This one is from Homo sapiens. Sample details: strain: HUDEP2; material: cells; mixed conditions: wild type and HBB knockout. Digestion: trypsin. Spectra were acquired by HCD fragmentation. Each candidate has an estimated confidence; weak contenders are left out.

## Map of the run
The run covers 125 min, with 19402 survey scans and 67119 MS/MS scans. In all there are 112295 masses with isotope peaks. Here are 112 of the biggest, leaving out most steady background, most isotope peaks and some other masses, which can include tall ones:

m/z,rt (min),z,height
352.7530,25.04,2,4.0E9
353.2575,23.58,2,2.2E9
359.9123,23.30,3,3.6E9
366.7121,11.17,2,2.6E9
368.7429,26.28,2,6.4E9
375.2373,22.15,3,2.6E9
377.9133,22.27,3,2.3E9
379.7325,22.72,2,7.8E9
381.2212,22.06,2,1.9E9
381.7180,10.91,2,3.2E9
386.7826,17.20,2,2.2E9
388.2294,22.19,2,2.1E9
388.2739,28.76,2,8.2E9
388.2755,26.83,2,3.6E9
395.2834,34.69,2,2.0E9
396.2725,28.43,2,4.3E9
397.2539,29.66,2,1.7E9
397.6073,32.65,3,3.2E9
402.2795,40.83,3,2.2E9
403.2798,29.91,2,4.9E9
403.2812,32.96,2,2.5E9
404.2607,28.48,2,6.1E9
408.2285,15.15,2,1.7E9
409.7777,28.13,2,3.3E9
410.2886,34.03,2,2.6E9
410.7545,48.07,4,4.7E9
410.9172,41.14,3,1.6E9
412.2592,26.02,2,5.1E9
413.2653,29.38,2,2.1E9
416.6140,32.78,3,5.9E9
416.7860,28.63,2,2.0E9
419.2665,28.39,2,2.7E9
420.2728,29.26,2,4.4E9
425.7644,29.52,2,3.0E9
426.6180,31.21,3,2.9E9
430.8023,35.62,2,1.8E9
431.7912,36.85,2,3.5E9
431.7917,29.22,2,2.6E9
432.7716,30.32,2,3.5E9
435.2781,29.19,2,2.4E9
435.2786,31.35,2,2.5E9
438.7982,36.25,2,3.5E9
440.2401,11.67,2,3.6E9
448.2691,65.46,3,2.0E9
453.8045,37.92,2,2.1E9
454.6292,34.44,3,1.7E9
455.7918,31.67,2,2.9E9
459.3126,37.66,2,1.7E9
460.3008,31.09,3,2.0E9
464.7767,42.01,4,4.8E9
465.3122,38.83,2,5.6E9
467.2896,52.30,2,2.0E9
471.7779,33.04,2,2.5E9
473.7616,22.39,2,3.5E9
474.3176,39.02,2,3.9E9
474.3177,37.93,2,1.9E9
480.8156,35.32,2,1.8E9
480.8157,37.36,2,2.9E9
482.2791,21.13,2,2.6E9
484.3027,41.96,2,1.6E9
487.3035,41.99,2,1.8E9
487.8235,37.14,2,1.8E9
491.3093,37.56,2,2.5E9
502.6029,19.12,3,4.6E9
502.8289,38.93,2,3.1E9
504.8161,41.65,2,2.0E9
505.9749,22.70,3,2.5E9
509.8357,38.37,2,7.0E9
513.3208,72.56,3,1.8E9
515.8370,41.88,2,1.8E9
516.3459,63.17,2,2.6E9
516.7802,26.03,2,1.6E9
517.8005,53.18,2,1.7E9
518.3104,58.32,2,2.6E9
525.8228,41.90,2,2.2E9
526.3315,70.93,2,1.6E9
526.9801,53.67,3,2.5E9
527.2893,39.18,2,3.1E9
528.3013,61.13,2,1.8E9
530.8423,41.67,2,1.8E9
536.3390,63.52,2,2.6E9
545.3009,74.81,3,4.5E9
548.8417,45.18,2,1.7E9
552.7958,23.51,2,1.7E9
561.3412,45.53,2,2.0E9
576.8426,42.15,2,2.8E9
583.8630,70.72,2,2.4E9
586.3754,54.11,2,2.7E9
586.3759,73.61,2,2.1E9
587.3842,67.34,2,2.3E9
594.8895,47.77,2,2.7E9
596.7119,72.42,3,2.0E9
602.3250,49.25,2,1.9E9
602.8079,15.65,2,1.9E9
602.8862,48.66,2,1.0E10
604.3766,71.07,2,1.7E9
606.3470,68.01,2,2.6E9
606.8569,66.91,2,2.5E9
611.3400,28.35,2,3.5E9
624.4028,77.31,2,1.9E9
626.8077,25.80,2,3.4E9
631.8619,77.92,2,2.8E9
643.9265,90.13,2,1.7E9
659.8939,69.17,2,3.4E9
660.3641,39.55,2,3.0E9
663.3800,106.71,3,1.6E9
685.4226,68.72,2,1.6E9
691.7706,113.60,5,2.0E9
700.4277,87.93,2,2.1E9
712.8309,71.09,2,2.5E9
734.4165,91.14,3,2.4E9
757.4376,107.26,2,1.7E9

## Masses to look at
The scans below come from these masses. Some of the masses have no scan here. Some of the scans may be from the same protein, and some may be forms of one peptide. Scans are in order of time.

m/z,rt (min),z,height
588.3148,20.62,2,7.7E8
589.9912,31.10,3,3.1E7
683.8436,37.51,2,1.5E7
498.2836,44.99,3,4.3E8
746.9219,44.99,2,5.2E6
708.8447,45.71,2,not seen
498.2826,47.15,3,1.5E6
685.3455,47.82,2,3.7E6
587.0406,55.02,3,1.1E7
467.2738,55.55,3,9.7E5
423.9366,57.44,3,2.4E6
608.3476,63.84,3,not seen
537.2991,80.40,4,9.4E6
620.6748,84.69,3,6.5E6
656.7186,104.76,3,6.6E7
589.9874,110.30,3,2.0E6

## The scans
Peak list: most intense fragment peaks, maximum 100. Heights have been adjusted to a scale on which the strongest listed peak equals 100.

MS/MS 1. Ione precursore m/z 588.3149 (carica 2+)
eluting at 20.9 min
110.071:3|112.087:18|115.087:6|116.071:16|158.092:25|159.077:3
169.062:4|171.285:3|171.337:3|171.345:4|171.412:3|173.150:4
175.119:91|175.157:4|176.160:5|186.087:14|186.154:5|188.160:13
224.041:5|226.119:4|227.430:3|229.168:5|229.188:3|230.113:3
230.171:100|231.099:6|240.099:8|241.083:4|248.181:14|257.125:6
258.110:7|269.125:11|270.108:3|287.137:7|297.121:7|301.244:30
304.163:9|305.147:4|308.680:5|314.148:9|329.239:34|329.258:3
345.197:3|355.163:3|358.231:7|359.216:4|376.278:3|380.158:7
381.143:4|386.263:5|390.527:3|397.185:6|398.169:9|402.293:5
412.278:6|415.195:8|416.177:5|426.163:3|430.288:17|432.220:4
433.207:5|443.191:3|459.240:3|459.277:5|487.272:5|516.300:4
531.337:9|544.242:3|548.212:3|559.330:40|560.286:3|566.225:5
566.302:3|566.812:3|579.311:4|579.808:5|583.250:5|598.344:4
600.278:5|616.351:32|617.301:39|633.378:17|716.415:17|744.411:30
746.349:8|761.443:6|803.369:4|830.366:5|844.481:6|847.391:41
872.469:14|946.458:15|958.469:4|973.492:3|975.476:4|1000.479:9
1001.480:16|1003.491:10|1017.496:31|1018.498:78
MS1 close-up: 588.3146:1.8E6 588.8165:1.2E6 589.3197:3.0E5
Identified fragments: 175.119 (y1); 304.163 (y2); 432.220 (y3); 617.301 (y5); 746.349 (y6); 847.391 (y7); 329.239 (b1); 430.288 (b2); 559.330 (b3); 616.351 (b4); 744.411 (b5); 872.469 (b6); 158.092 (y1-NH3); 287.137 (y2-NH3); 415.195 (y3-NH3); 600.278 (y5-NH3); 830.366 (y7-NH3); 412.278 (b2-H2O); 598.344 (b4-H2O); 301.244 (a1); 402.293 (a2); 531.337 (a3); 716.415 (a5); 579.311 (p-H2O(2+)); 186.087 (internal GQ); 230.113 (internal QE-CO); 231.099 (internal TE); 240.099 (internal QE-H2O); 257.125 (internal QQ); 258.110 (internal QE); 314.148 (internal GQQ); 416.177 (internal TEGQ); 443.191 (internal EGQQ); 112.087 (R-NH3 immonium); 230.171 (whole tag); 579.808 (p-H2O(2+) 13C)
Match: (tmt)-VTEGQQER
Est. probability: 99%
Could also be: none in contention
Source protein: Transcription intermediary factor 1-beta (TRIM28, Q13263)

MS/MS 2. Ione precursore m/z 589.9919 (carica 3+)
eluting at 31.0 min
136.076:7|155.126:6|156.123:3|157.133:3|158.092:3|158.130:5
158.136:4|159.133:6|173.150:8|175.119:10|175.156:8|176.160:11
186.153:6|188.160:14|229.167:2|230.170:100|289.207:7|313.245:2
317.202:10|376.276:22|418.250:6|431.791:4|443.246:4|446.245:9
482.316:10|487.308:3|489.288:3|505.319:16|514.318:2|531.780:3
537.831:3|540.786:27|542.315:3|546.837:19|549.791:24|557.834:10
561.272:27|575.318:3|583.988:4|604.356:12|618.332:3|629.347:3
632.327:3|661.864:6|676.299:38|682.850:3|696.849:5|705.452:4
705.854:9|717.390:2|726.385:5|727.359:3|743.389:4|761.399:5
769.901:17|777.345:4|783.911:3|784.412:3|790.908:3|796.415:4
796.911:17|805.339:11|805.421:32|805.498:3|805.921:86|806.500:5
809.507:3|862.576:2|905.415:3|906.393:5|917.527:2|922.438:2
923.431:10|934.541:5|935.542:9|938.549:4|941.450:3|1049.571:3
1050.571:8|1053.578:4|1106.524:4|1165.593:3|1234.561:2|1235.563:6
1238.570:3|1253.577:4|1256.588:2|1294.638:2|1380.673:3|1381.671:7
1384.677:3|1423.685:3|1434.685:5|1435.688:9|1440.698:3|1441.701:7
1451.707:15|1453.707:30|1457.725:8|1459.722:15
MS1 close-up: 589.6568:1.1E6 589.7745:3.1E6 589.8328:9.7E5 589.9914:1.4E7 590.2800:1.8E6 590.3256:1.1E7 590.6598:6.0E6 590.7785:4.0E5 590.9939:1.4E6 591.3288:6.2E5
Identified fragments: 376.276 (y1); 505.319 (y2); 862.576 (y3); 431.791 (y3(2+)); 482.316 (y4(2+)); 546.837 (y5(2+)); 604.356 (y6(2+)); 661.864 (y7(2+)); 726.385 (y8(2+)); 317.202 (b1); 446.245 (b2); 561.272 (b3); 676.299 (b4); 805.339 (b5); 906.393 (b6); 632.327 (b7(2+)); 696.849 (b8(2+)); 487.308 (y2-H2O); 537.831 (y5-H2O(2+)); 289.207 (a1); 418.250 (a2); 777.345 (a5); 583.988 (p-H2O(3+)); 230.170 (whole tag)
Match: (tmt)-SEDDETK(tmt)EK(tmt)
Est. probability: 99%
Could also be: none in contention
Source protein: Protein PAT1 homolog 1 (PATL1, Q86TB9)

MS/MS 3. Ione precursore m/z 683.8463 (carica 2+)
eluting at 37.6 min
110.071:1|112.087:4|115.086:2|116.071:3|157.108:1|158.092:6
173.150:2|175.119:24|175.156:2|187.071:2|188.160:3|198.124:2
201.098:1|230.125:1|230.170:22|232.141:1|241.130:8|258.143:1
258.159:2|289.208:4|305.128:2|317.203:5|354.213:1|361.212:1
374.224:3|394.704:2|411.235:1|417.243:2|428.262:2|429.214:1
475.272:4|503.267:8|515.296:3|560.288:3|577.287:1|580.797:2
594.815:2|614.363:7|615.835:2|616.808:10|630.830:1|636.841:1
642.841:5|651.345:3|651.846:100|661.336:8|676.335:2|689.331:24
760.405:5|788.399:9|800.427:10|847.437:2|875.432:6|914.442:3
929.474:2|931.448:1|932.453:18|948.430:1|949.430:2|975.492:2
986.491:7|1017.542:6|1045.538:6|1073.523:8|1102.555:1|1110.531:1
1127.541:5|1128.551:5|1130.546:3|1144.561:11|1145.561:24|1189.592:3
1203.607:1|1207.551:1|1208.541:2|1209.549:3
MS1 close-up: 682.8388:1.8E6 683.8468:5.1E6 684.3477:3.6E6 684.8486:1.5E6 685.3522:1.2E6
Identified fragments: 175.119 (y1); 317.203 (b1); 374.224 (b2); 503.267 (b3); 560.288 (b4); 689.331 (b5); 788.399 (b6); 875.432 (b7); 932.453 (b8); 1045.538 (b9); 157.108 (y1-H2O); 158.092 (y1-NH3); 305.128 (y2-NH3); 428.262 (y4-CH4SO); 515.296 (y5-CH4SO); 614.363 (y6-CH4SO); 661.336 (y6-NH3); 800.427 (y8-CH4SO); 929.474 (y9-CH4SO); 986.491 (y10-CH4SO); 914.442 (b8-H2O); 289.208 (a1); 475.272 (a3); 760.405 (a6); 847.437 (a7); 1017.542 (a9); 651.846 (p-CH4SO(2+)); 258.143 (internal SGL); 112.087 (R-NH3 immonium); 230.170 (whole tag)
Match: (tmt)-SGEGEVSGLM(ox)R
Est. probability: 99%
Could also be: none in contention
Source protein: Transcription intermediary factor 1-beta (TRIM28, Q13263)

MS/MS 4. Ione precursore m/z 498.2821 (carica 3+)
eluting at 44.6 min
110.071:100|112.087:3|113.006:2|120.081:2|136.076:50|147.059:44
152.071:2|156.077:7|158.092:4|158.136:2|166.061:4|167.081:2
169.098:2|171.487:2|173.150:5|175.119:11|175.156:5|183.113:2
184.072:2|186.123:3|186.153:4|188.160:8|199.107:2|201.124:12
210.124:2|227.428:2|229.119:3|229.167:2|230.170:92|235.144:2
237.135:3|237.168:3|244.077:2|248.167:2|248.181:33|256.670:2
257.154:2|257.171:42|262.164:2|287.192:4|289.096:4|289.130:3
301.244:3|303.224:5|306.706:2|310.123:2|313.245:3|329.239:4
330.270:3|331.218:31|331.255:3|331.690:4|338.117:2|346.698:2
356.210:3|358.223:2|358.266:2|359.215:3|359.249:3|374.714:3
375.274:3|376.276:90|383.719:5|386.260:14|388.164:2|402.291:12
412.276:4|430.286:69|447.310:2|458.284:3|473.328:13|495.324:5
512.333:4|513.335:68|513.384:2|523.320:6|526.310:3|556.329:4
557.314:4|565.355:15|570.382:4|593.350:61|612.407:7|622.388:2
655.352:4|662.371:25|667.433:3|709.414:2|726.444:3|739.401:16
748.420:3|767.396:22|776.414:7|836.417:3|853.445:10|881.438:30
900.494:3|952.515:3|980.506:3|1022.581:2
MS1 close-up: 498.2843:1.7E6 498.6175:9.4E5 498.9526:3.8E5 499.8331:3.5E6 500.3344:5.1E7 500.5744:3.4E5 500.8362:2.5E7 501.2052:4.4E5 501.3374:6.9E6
Identified fragments: 376.276 (y1); 513.335 (y2); 257.171 (y2(2+)); 612.407 (y3); 306.706 (y3(2+)); 726.444 (y4); 900.494 (y5); 331.218 (b1); 430.286 (b2); 593.350 (b3); 767.396 (b4); 881.438 (b5); 980.506 (b6); 358.266 (y1-H2O); 359.249 (y1-NH3); 495.324 (y2-H2O); 709.414 (y4-NH3); 412.276 (b2-H2O); 303.224 (a1); 402.291 (a2); 565.355 (a3); 739.401 (a4); 853.445 (a5); 952.515 (a6); 237.135 (internal VH); 289.096 (internal C[+71.0371]N); 310.123 (internal YC[+71.0371]-CO); 338.117 (internal YC[+71.0371]); 388.164 (internal C[+71.0371]NV); 110.071 (H immonium); 136.076 (Y immonium); 230.170 (whole tag)
Match: [+229.1629]-TVYC[+71.0371]NVHK[+229.1629]
Est. probability: 90%
Could also be: none in contention
Source protein: Transcription intermediary factor 1-beta (TRIM28, Q13263)

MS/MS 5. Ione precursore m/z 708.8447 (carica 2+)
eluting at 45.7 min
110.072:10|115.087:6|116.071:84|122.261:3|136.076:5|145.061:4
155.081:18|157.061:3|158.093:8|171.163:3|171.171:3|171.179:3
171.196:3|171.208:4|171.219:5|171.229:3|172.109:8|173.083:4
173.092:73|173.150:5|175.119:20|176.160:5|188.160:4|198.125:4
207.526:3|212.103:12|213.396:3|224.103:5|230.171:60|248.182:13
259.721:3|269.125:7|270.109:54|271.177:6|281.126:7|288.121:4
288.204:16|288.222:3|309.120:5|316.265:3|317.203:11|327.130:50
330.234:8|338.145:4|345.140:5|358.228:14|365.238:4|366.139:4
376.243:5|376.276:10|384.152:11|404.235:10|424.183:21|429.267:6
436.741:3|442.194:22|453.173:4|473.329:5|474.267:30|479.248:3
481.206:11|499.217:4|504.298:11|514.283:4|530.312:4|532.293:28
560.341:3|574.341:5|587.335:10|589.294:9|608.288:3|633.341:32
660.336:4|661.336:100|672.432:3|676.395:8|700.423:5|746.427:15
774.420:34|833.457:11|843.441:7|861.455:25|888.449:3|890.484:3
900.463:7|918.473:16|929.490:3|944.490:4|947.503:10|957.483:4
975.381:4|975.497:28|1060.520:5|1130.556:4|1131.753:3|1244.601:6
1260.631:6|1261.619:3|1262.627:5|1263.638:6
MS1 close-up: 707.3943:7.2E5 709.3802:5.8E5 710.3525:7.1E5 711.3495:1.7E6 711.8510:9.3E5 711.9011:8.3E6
Identified fragments: 116.071 (y1); 173.092 (y2); 288.121 (y3); 345.140 (y4); 442.194 (y5); 499.217 (y6); 317.203 (b1); 404.235 (b2); 532.293 (b3); 661.336 (b4); 774.420 (b5); 861.455 (b6); 918.473 (b7); 975.497 (b8); 1244.601 (b11); 155.081 (y2-H2O); 270.109 (y3-H2O); 327.130 (y4-H2O); 424.183 (y5-H2O); 481.206 (y6-H2O); 514.283 (b3-H2O); 843.441 (b6-H2O); 900.463 (b7-H2O); 957.483 (b8-H2O); 376.243 (a2); 504.298 (a3); 633.341 (a4); 746.427 (a5); 833.457 (a6); 890.484 (a7); 947.503 (a8); 145.061 (internal SG); 212.103 (internal GGP); 269.125 (internal GGPG); 230.171 (whole tag)
Match: (tmt)-SSQELSGGPGDGP
Est. probability: 99%
Could also be: none in contention
Source protein: Transcription intermediary factor 1-beta (TRIM28, Q13263)

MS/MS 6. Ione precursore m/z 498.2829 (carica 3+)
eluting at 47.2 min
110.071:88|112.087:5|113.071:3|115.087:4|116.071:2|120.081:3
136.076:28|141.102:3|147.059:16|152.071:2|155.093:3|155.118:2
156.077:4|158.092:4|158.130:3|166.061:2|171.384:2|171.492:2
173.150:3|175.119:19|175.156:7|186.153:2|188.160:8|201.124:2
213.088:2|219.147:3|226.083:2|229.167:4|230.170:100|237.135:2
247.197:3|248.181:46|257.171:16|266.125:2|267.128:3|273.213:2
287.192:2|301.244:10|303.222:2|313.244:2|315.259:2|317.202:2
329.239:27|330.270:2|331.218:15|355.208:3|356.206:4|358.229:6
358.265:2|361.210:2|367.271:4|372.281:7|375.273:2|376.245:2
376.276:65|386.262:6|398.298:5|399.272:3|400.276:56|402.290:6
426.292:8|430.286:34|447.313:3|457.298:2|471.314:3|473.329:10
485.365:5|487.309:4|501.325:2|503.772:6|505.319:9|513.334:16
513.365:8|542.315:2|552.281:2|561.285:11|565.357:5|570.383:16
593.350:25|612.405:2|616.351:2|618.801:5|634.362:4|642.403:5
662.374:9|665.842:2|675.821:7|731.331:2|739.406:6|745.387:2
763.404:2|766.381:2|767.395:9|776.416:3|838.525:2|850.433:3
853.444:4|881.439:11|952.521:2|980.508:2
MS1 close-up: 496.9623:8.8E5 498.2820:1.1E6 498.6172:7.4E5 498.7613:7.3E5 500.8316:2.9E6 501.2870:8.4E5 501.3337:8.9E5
Same precursor as scan 4, but 3 min later. Shared peaks include scan 4's b3, b4, b5, b6, y1, y2, y2(2+) and y3.
Identified fragments: 376.276 (y1); 513.334 (y2); 257.171 (y2(2+)); 612.405 (y3); 331.218 (b1); 430.286 (b2); 593.350 (b3); 767.395 (b4); 881.439 (b5); 980.508 (b6); 358.265 (y1-H2O); 303.222 (a1); 402.290 (a2); 565.357 (a3); 739.406 (a4); 853.444 (a5); 110.071 (H immonium); 136.076 (Y immonium); 230.170 (whole tag)
Match: [+229.1629]-TVYC[+71.0371]NVHK[+229.1629]
Est. probability: 90%
Could also be: none in contention
Source protein: Transcription intermediary factor 1-beta (TRIM28, Q13263)

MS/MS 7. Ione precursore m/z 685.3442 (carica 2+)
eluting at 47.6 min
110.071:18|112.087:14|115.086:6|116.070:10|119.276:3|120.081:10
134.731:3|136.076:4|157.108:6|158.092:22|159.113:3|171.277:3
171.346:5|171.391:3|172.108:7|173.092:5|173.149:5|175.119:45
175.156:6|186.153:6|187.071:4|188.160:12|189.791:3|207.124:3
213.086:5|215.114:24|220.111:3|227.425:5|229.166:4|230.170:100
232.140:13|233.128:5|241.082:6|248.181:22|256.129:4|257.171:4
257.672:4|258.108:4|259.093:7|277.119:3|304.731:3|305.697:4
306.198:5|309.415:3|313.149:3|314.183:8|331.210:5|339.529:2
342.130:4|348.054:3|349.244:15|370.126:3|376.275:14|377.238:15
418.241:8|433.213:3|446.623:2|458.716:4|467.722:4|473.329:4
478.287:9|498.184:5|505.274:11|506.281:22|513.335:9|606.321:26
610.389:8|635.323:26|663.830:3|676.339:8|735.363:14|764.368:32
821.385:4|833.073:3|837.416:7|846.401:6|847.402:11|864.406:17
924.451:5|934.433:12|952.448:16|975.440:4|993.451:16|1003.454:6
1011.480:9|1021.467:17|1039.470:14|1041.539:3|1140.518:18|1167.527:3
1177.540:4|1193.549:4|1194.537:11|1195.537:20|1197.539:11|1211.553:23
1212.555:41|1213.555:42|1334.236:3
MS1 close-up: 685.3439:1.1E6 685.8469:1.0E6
Identified fragments: 175.119 (y1); 232.140 (y2); 331.210 (y3); 418.241 (y4); 505.274 (y5); 606.321 (y6); 735.363 (y7); 864.406 (y8); 993.451 (y9); 377.238 (b1); 506.281 (b2); 635.323 (b3); 764.368 (b4); 952.448 (b6); 1039.470 (b7); 157.108 (y1-H2O); 158.092 (y1-NH3); 215.114 (y2-NH3); 314.183 (y3-NH3); 846.401 (y8-H2O); 975.440 (y9-H2O); 847.402 (b5-H2O); 934.433 (b6-H2O); 1021.467 (b7-H2O); 349.244 (a1); 478.287 (a2); 924.451 (a6); 1011.480 (a7); 676.339 (p-H2O(2+)); 241.082 (internal EE-H2O); 259.093 (internal EE); 112.087 (R-NH3 immonium); 120.081 (F immonium); 230.170 (whole tag)
Match: (tmt)-FEEETSSVGR
Est. probability: 99%
Could also be: none in contention
Source protein: 5-azacytidine-induced protein 2 (AZI2, Q9H6S1)

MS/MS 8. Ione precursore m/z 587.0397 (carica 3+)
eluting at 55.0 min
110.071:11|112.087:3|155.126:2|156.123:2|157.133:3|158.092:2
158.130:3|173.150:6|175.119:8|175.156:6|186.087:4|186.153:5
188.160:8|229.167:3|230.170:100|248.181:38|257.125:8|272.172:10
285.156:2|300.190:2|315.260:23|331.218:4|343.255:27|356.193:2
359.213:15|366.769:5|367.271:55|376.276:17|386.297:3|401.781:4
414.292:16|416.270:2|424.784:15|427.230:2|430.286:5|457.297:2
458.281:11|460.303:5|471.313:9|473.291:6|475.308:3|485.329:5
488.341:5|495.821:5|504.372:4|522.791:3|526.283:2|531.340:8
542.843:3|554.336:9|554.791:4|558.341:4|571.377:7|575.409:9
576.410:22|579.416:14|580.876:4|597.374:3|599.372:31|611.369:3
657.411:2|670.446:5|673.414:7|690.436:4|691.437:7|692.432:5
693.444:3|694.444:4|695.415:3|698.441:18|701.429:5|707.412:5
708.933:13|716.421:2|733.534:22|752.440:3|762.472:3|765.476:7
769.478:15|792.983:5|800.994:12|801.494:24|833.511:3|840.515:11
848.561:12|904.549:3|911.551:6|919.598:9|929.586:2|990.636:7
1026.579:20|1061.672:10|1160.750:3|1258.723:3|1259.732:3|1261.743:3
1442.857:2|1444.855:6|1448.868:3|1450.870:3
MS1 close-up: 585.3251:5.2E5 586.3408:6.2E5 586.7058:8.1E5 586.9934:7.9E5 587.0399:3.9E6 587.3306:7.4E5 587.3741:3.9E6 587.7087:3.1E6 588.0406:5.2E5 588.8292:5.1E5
Identified fragments: -
Match: no confident match

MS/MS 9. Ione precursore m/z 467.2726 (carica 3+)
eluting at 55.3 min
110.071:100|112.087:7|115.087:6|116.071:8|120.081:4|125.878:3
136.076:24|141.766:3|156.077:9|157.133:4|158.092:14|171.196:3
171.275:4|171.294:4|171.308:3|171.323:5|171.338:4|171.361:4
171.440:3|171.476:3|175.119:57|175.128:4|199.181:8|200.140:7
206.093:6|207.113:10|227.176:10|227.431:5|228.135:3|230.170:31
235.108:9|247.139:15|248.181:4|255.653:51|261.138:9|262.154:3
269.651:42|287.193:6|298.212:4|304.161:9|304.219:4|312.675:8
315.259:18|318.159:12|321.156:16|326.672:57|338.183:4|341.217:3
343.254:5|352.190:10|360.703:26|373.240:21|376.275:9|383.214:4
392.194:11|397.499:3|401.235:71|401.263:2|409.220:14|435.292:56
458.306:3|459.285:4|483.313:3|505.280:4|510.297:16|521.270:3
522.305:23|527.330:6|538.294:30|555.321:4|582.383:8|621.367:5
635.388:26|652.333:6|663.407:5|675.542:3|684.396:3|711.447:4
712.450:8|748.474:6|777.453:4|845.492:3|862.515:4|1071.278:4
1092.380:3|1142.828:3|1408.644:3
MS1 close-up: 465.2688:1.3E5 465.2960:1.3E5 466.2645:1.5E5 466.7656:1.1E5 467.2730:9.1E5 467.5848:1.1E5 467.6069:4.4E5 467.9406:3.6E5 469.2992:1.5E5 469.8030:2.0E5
Identified fragments: 175.119 (y1); 338.183 (y2); 409.220 (y3); 522.305 (y4); 635.388 (y5); 748.474 (y6); 862.515 (y7); 287.193 (b1); 401.235 (b2); 538.294 (b3); 269.651 (b3(2+)); 652.333 (b4); 326.672 (b4(2+)); 383.214 (b5(2+)); 158.092 (y1-NH3); 321.156 (y2-NH3); 392.194 (y3-NH3); 505.280 (y4-NH3); 845.492 (y7-NH3); 521.270 (b3-NH3); 261.138 (b3-NH3(2+)); 318.159 (b4-NH3(2+)); 373.240 (a2); 510.297 (a3); 199.181 (internal IL-CO); 200.140 (internal NI-CO); 207.113 (internal AY-CO); 227.176 (internal IL); 228.135 (internal NI); 235.108 (internal AY); 298.212 (internal LIA); 341.217 (internal NIL); 110.071 (H immonium); 112.087 (R-NH3 immonium); 136.076 (Y immonium); 230.170 (whole tag)
Match: (tmt)-GNHNILIAYR
Est. probability: 99%
Could also be: none in contention
Source protein: Inositol-trisphosphate 3-kinase B (ITPKB, P27987)

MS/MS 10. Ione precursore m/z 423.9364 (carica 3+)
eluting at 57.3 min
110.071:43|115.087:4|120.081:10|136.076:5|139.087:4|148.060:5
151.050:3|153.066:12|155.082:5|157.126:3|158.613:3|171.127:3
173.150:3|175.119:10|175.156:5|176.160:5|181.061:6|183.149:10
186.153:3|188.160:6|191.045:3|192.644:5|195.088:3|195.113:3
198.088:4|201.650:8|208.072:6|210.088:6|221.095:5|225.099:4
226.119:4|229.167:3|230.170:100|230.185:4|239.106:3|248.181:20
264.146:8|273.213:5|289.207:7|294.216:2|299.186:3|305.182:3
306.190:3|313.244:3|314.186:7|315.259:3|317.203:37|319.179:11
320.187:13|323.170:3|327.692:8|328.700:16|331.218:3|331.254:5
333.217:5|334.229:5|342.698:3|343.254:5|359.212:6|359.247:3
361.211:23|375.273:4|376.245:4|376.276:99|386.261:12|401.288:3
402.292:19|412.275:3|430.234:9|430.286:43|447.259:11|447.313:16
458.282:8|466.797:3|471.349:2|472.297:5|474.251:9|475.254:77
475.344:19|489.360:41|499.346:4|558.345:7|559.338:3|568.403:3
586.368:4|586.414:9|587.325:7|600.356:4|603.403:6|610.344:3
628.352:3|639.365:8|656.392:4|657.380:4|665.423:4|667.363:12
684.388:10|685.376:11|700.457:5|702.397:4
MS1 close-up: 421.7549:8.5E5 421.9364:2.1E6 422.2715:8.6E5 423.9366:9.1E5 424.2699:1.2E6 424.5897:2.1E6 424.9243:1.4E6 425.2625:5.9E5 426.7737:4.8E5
Identified fragments: 376.276 (y1); 489.360 (y2); 586.414 (y3); 317.203 (b1); 430.286 (b2); 558.345 (b3); 684.388 (b5); 359.247 (y1-NH3); 471.349 (y2-H2O); 568.403 (y3-H2O); 412.275 (b2-H2O); 610.344 (b4-NH3); 667.363 (b5-NH3); 289.207 (a1); 402.292 (a2); 656.392 (a5); 230.170 (whole tag)
Match: (tmt)-SIQS(-h2o)GPLK(tmt)
Est. probability: 90%
Could also be: none in contention
Source protein: MICOS complex subunit MIC60 (IMMT, Q16891)

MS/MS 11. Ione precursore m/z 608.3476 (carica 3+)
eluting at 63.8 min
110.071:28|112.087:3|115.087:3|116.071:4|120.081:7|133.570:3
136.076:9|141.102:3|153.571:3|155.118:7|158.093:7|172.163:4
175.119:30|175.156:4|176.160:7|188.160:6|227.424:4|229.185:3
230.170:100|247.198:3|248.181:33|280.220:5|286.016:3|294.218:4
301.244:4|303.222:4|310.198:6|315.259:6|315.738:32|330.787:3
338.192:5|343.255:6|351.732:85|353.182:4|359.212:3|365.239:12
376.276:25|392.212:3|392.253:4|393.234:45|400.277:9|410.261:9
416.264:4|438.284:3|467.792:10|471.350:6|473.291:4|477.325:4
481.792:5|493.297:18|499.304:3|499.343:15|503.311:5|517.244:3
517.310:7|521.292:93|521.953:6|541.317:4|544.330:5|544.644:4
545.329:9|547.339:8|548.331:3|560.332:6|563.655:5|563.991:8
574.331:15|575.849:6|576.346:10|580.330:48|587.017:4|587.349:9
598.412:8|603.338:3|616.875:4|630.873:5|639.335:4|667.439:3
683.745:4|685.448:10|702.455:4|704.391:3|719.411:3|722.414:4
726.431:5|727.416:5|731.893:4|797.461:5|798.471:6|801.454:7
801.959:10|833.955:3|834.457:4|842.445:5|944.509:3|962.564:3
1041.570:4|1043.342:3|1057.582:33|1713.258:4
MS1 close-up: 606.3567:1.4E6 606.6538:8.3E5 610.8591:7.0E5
Identified fragments: 175.119 (y1); 416.264 (y3); 294.218 (b1(2+)); 702.455 (b2); 351.732 (b2(2+)); 962.564 (b4); 481.792 (b4(2+)); 517.310 (b5(2+)); 574.331 (b6(2+)); 630.873 (b7(2+)); 704.391 (b8(2+)); 158.093 (y1-NH3); 499.304 (y4-CH4SO); 726.431 (y6-CH4SO); 797.461 (y7-CH4SO); 1057.582 (y9-CH4SO); 587.017 (p-CH4SO(3+)); 112.087 (R-NH3 immonium); 136.076 (Y immonium); 230.170 (whole tag); 587.349 (p-CH4SO(3+) 13C)
Match: (tmt)-K(tmt)DPYANLM(ox)LQR
Est. probability: 99%
Could also be: none in contention
Source protein: Protein PAT1 homolog 1 (PATL1, Q86TB9)

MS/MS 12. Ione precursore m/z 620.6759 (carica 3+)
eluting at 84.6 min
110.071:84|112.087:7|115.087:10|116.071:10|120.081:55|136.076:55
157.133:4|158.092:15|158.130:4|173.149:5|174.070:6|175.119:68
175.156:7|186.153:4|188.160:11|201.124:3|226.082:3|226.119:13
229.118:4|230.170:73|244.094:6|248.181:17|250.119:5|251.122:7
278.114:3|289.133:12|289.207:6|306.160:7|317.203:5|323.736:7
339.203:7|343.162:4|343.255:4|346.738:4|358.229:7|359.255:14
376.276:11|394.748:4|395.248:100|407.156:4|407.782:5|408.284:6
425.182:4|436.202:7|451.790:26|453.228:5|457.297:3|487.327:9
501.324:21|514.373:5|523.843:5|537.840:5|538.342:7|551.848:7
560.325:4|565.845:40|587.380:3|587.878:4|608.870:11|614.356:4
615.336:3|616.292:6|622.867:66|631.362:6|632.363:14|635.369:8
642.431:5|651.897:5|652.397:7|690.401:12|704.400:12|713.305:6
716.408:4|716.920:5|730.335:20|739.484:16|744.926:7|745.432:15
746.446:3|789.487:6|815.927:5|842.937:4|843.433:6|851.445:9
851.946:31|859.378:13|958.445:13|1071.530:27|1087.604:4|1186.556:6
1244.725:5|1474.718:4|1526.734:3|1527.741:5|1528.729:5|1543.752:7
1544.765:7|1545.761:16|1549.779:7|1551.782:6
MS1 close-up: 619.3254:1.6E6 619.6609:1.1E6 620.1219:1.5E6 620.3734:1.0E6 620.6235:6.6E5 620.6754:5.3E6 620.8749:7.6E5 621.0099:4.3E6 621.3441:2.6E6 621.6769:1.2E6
Identified fragments: 175.119 (y1); 306.160 (y2); 453.228 (y3); 616.292 (y4); 730.335 (y5); 859.378 (y6); 958.445 (y7); 1071.530 (y8); 1186.556 (y9); 317.203 (b1); 789.487 (b3); 395.248 (b3(2+)); 451.790 (b4(2+)); 501.324 (b5(2+)); 565.845 (b6(2+)); 1244.725 (b7); 622.867 (b7(2+)); 704.400 (b8(2+)); 158.092 (y1-NH3); 289.133 (y2-NH3); 436.202 (y3-NH3); 713.305 (y5-NH3); 614.356 (b7-NH3(2+)); 289.207 (a1); 201.124 (internal DI-CO); 226.082 (internal EN-H2O); 229.118 (internal DI); 244.094 (internal EN); 250.119 (internal NY-CO); 278.114 (internal NY); 343.162 (internal VEN); 407.156 (internal ENY); 425.182 (internal NYF); 112.087 (R-NH3 immonium); 120.081 (F immonium); 136.076 (Y immonium); 230.170 (whole tag)
Match: (tmt)-SK(tmt)DIVENYFMR
Est. probability: 99%
Could also be: none in contention
Source protein: Transcription intermediary factor 1-beta (TRIM28, Q13263)

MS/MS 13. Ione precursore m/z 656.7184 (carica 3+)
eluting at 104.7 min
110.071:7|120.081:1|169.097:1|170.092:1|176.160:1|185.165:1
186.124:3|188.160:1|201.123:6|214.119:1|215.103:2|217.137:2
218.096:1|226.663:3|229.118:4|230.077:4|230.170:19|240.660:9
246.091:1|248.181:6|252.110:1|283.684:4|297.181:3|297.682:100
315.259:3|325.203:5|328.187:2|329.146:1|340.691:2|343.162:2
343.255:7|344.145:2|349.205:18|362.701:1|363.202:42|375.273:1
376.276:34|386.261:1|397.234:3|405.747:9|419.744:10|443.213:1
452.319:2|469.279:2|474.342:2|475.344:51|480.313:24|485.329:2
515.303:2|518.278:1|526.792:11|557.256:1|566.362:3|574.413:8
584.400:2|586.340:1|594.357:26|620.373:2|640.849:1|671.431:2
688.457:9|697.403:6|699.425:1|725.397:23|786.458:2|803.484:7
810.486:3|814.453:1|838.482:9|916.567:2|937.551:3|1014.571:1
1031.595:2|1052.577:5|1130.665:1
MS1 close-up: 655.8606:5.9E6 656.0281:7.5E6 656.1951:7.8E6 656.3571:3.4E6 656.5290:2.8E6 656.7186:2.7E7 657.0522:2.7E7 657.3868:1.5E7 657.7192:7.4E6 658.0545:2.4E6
Identified fragments: 376.276 (y1); 475.344 (y2); 574.413 (y3); 688.457 (y4); 803.484 (y5); 916.567 (y6); 1031.595 (y7); 1130.665 (y8); 343.255 (b1); 480.313 (b2); 240.660 (b2(2+)); 594.357 (b3); 297.682 (b3(2+)); 725.397 (b4); 363.202 (b4(2+)); 838.482 (b5); 419.744 (b5(2+)); 937.551 (b6); 469.279 (b6(2+)); 1052.577 (b7); 526.792 (b7(2+)); 640.849 (b9(2+)); 671.431 (y4-NH3); 786.458 (y5-NH3); 1014.571 (y7-NH3); 518.278 (b7-NH3(2+)); 315.259 (a1); 452.319 (a2); 566.362 (a3); 697.403 (a4); 810.486 (a5); 186.124 (internal NV-CO); 201.123 (internal DL-CO); 214.119 (internal NV); 215.103 (internal VD); 218.096 (internal NM-CO); 229.118 (internal DL); 230.077 (internal DN); 246.091 (internal NM); 252.110 (internal HN); 328.187 (internal IVD); 329.146 (internal DNV); 343.162 (internal LDN); 344.145 (internal DLD); 443.213 (internal VDLD); 110.071 (H immonium); 230.170 (whole tag)
Match: (tmt)-LHNMIVDLDNVVK(tmt)
Est. probability: 99%
Could also be: none in contention
Source protein: MICOS complex subunit MIC60 (IMMT, Q16891)

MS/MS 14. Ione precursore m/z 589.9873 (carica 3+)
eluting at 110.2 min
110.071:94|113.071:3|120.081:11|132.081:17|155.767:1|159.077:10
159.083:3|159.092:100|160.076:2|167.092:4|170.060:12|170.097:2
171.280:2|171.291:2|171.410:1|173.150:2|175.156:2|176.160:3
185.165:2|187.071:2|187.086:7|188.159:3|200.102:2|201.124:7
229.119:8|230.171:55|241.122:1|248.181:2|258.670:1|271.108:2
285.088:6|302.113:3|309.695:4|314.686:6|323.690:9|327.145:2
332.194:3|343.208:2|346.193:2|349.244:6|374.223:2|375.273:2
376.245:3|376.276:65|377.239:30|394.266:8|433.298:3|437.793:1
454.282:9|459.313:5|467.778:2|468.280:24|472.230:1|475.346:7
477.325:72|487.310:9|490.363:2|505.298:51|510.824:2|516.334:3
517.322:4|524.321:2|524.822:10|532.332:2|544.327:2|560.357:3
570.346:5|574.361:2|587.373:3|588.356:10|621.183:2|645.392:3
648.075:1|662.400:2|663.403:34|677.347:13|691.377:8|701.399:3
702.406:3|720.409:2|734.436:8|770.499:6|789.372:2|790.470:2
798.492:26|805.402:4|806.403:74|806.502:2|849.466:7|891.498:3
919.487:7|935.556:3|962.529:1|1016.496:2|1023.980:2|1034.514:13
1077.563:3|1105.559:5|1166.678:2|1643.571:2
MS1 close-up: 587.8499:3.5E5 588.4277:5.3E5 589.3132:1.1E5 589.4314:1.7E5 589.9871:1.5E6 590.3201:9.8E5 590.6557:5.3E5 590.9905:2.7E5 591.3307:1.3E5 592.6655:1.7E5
Identified fragments: 376.276 (y1); 477.325 (y2); 663.403 (y3); 734.436 (y4); 849.466 (y5); 377.239 (b1); 505.298 (b2); 691.377 (b3); 806.403 (b4); 919.487 (b5); 1034.514 (b6); 1105.559 (b7); 459.313 (y2-H2O); 645.392 (y3-H2O); 323.690 (y3-NH3(2+)); 789.372 (b4-NH3); 1016.496 (b6-H2O); 349.244 (a1); 891.498 (a5); 1077.563 (a7); 159.077 (internal N(deam)A-CO); 187.071 (internal N(deam)A); 201.124 (internal DL-CO); 229.119 (internal DL); 302.113 (internal WD); 120.081 (F immonium); 159.092 (W immonium); 230.171 (whole tag)
Match: (tmt)-FQWDLN(deam)AWTK(tmt)
Est. probability: 99%
Could also be: none in contention
Source protein: Transcription intermediary factor 1-beta (TRIM28, Q13263)

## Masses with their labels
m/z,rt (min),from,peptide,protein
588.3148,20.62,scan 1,(tmt)-VTEGQQER,TRIM28
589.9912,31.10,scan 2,(tmt)-SEDDETK(tmt)EK(tmt),PATL1
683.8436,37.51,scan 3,(tmt)-SGEGEVSGLM(ox)R,TRIM28
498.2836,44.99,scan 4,[+229.1629]-TVYC[+71.0371]NVHK[+229.1629],TRIM28
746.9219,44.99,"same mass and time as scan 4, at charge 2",[+229.1629]-TVYC[+71.0371]NVHK[+229.1629],TRIM28
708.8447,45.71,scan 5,(tmt)-SSQELSGGPGDGP,TRIM28
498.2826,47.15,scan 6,[+229.1629]-TVYC[+71.0371]NVHK[+229.1629],TRIM28
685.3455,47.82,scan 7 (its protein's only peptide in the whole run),(tmt)-FEEETSSVGR,AZI2 (rests on one peptide)
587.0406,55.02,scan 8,not assigned,-
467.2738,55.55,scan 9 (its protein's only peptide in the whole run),(tmt)-GNHNILIAYR,ITPKB (rests on one peptide)
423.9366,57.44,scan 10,(tmt)-SIQS(-h2o)GPLK(tmt),IMMT
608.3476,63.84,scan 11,(tmt)-K(tmt)DPYANLM(ox)LQR,PATL1
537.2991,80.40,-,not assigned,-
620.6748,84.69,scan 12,(tmt)-SK(tmt)DIVENYFMR,TRIM28
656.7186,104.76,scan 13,(tmt)-LHNMIVDLDNVVK(tmt),IMMT
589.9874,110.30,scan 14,(tmt)-FQWDLN(deam)AWTK(tmt),TRIM28

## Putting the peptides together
- Scans 1, 3, 4, 5, 6, 12 and 14: 6 peptides of Transcription intermediary factor 1-beta (TRIM28, Q13263). These scans cover residues 126-136, 206-213, 320-327, 391-400, 473-483 and 823-835 of its 835 residues.
- Scans 2 and 11: 2 peptides of Protein PAT1 homolog 1 (PATL1, Q86TB9). These scans cover residues 398-408 and 505-513 of its 770 residues.
- Scans 10 and 13: 2 peptides of MICOS complex subunit MIC60 (IMMT, Q16891). These scans cover residues 103-110 and 331-343 of its 758 residues.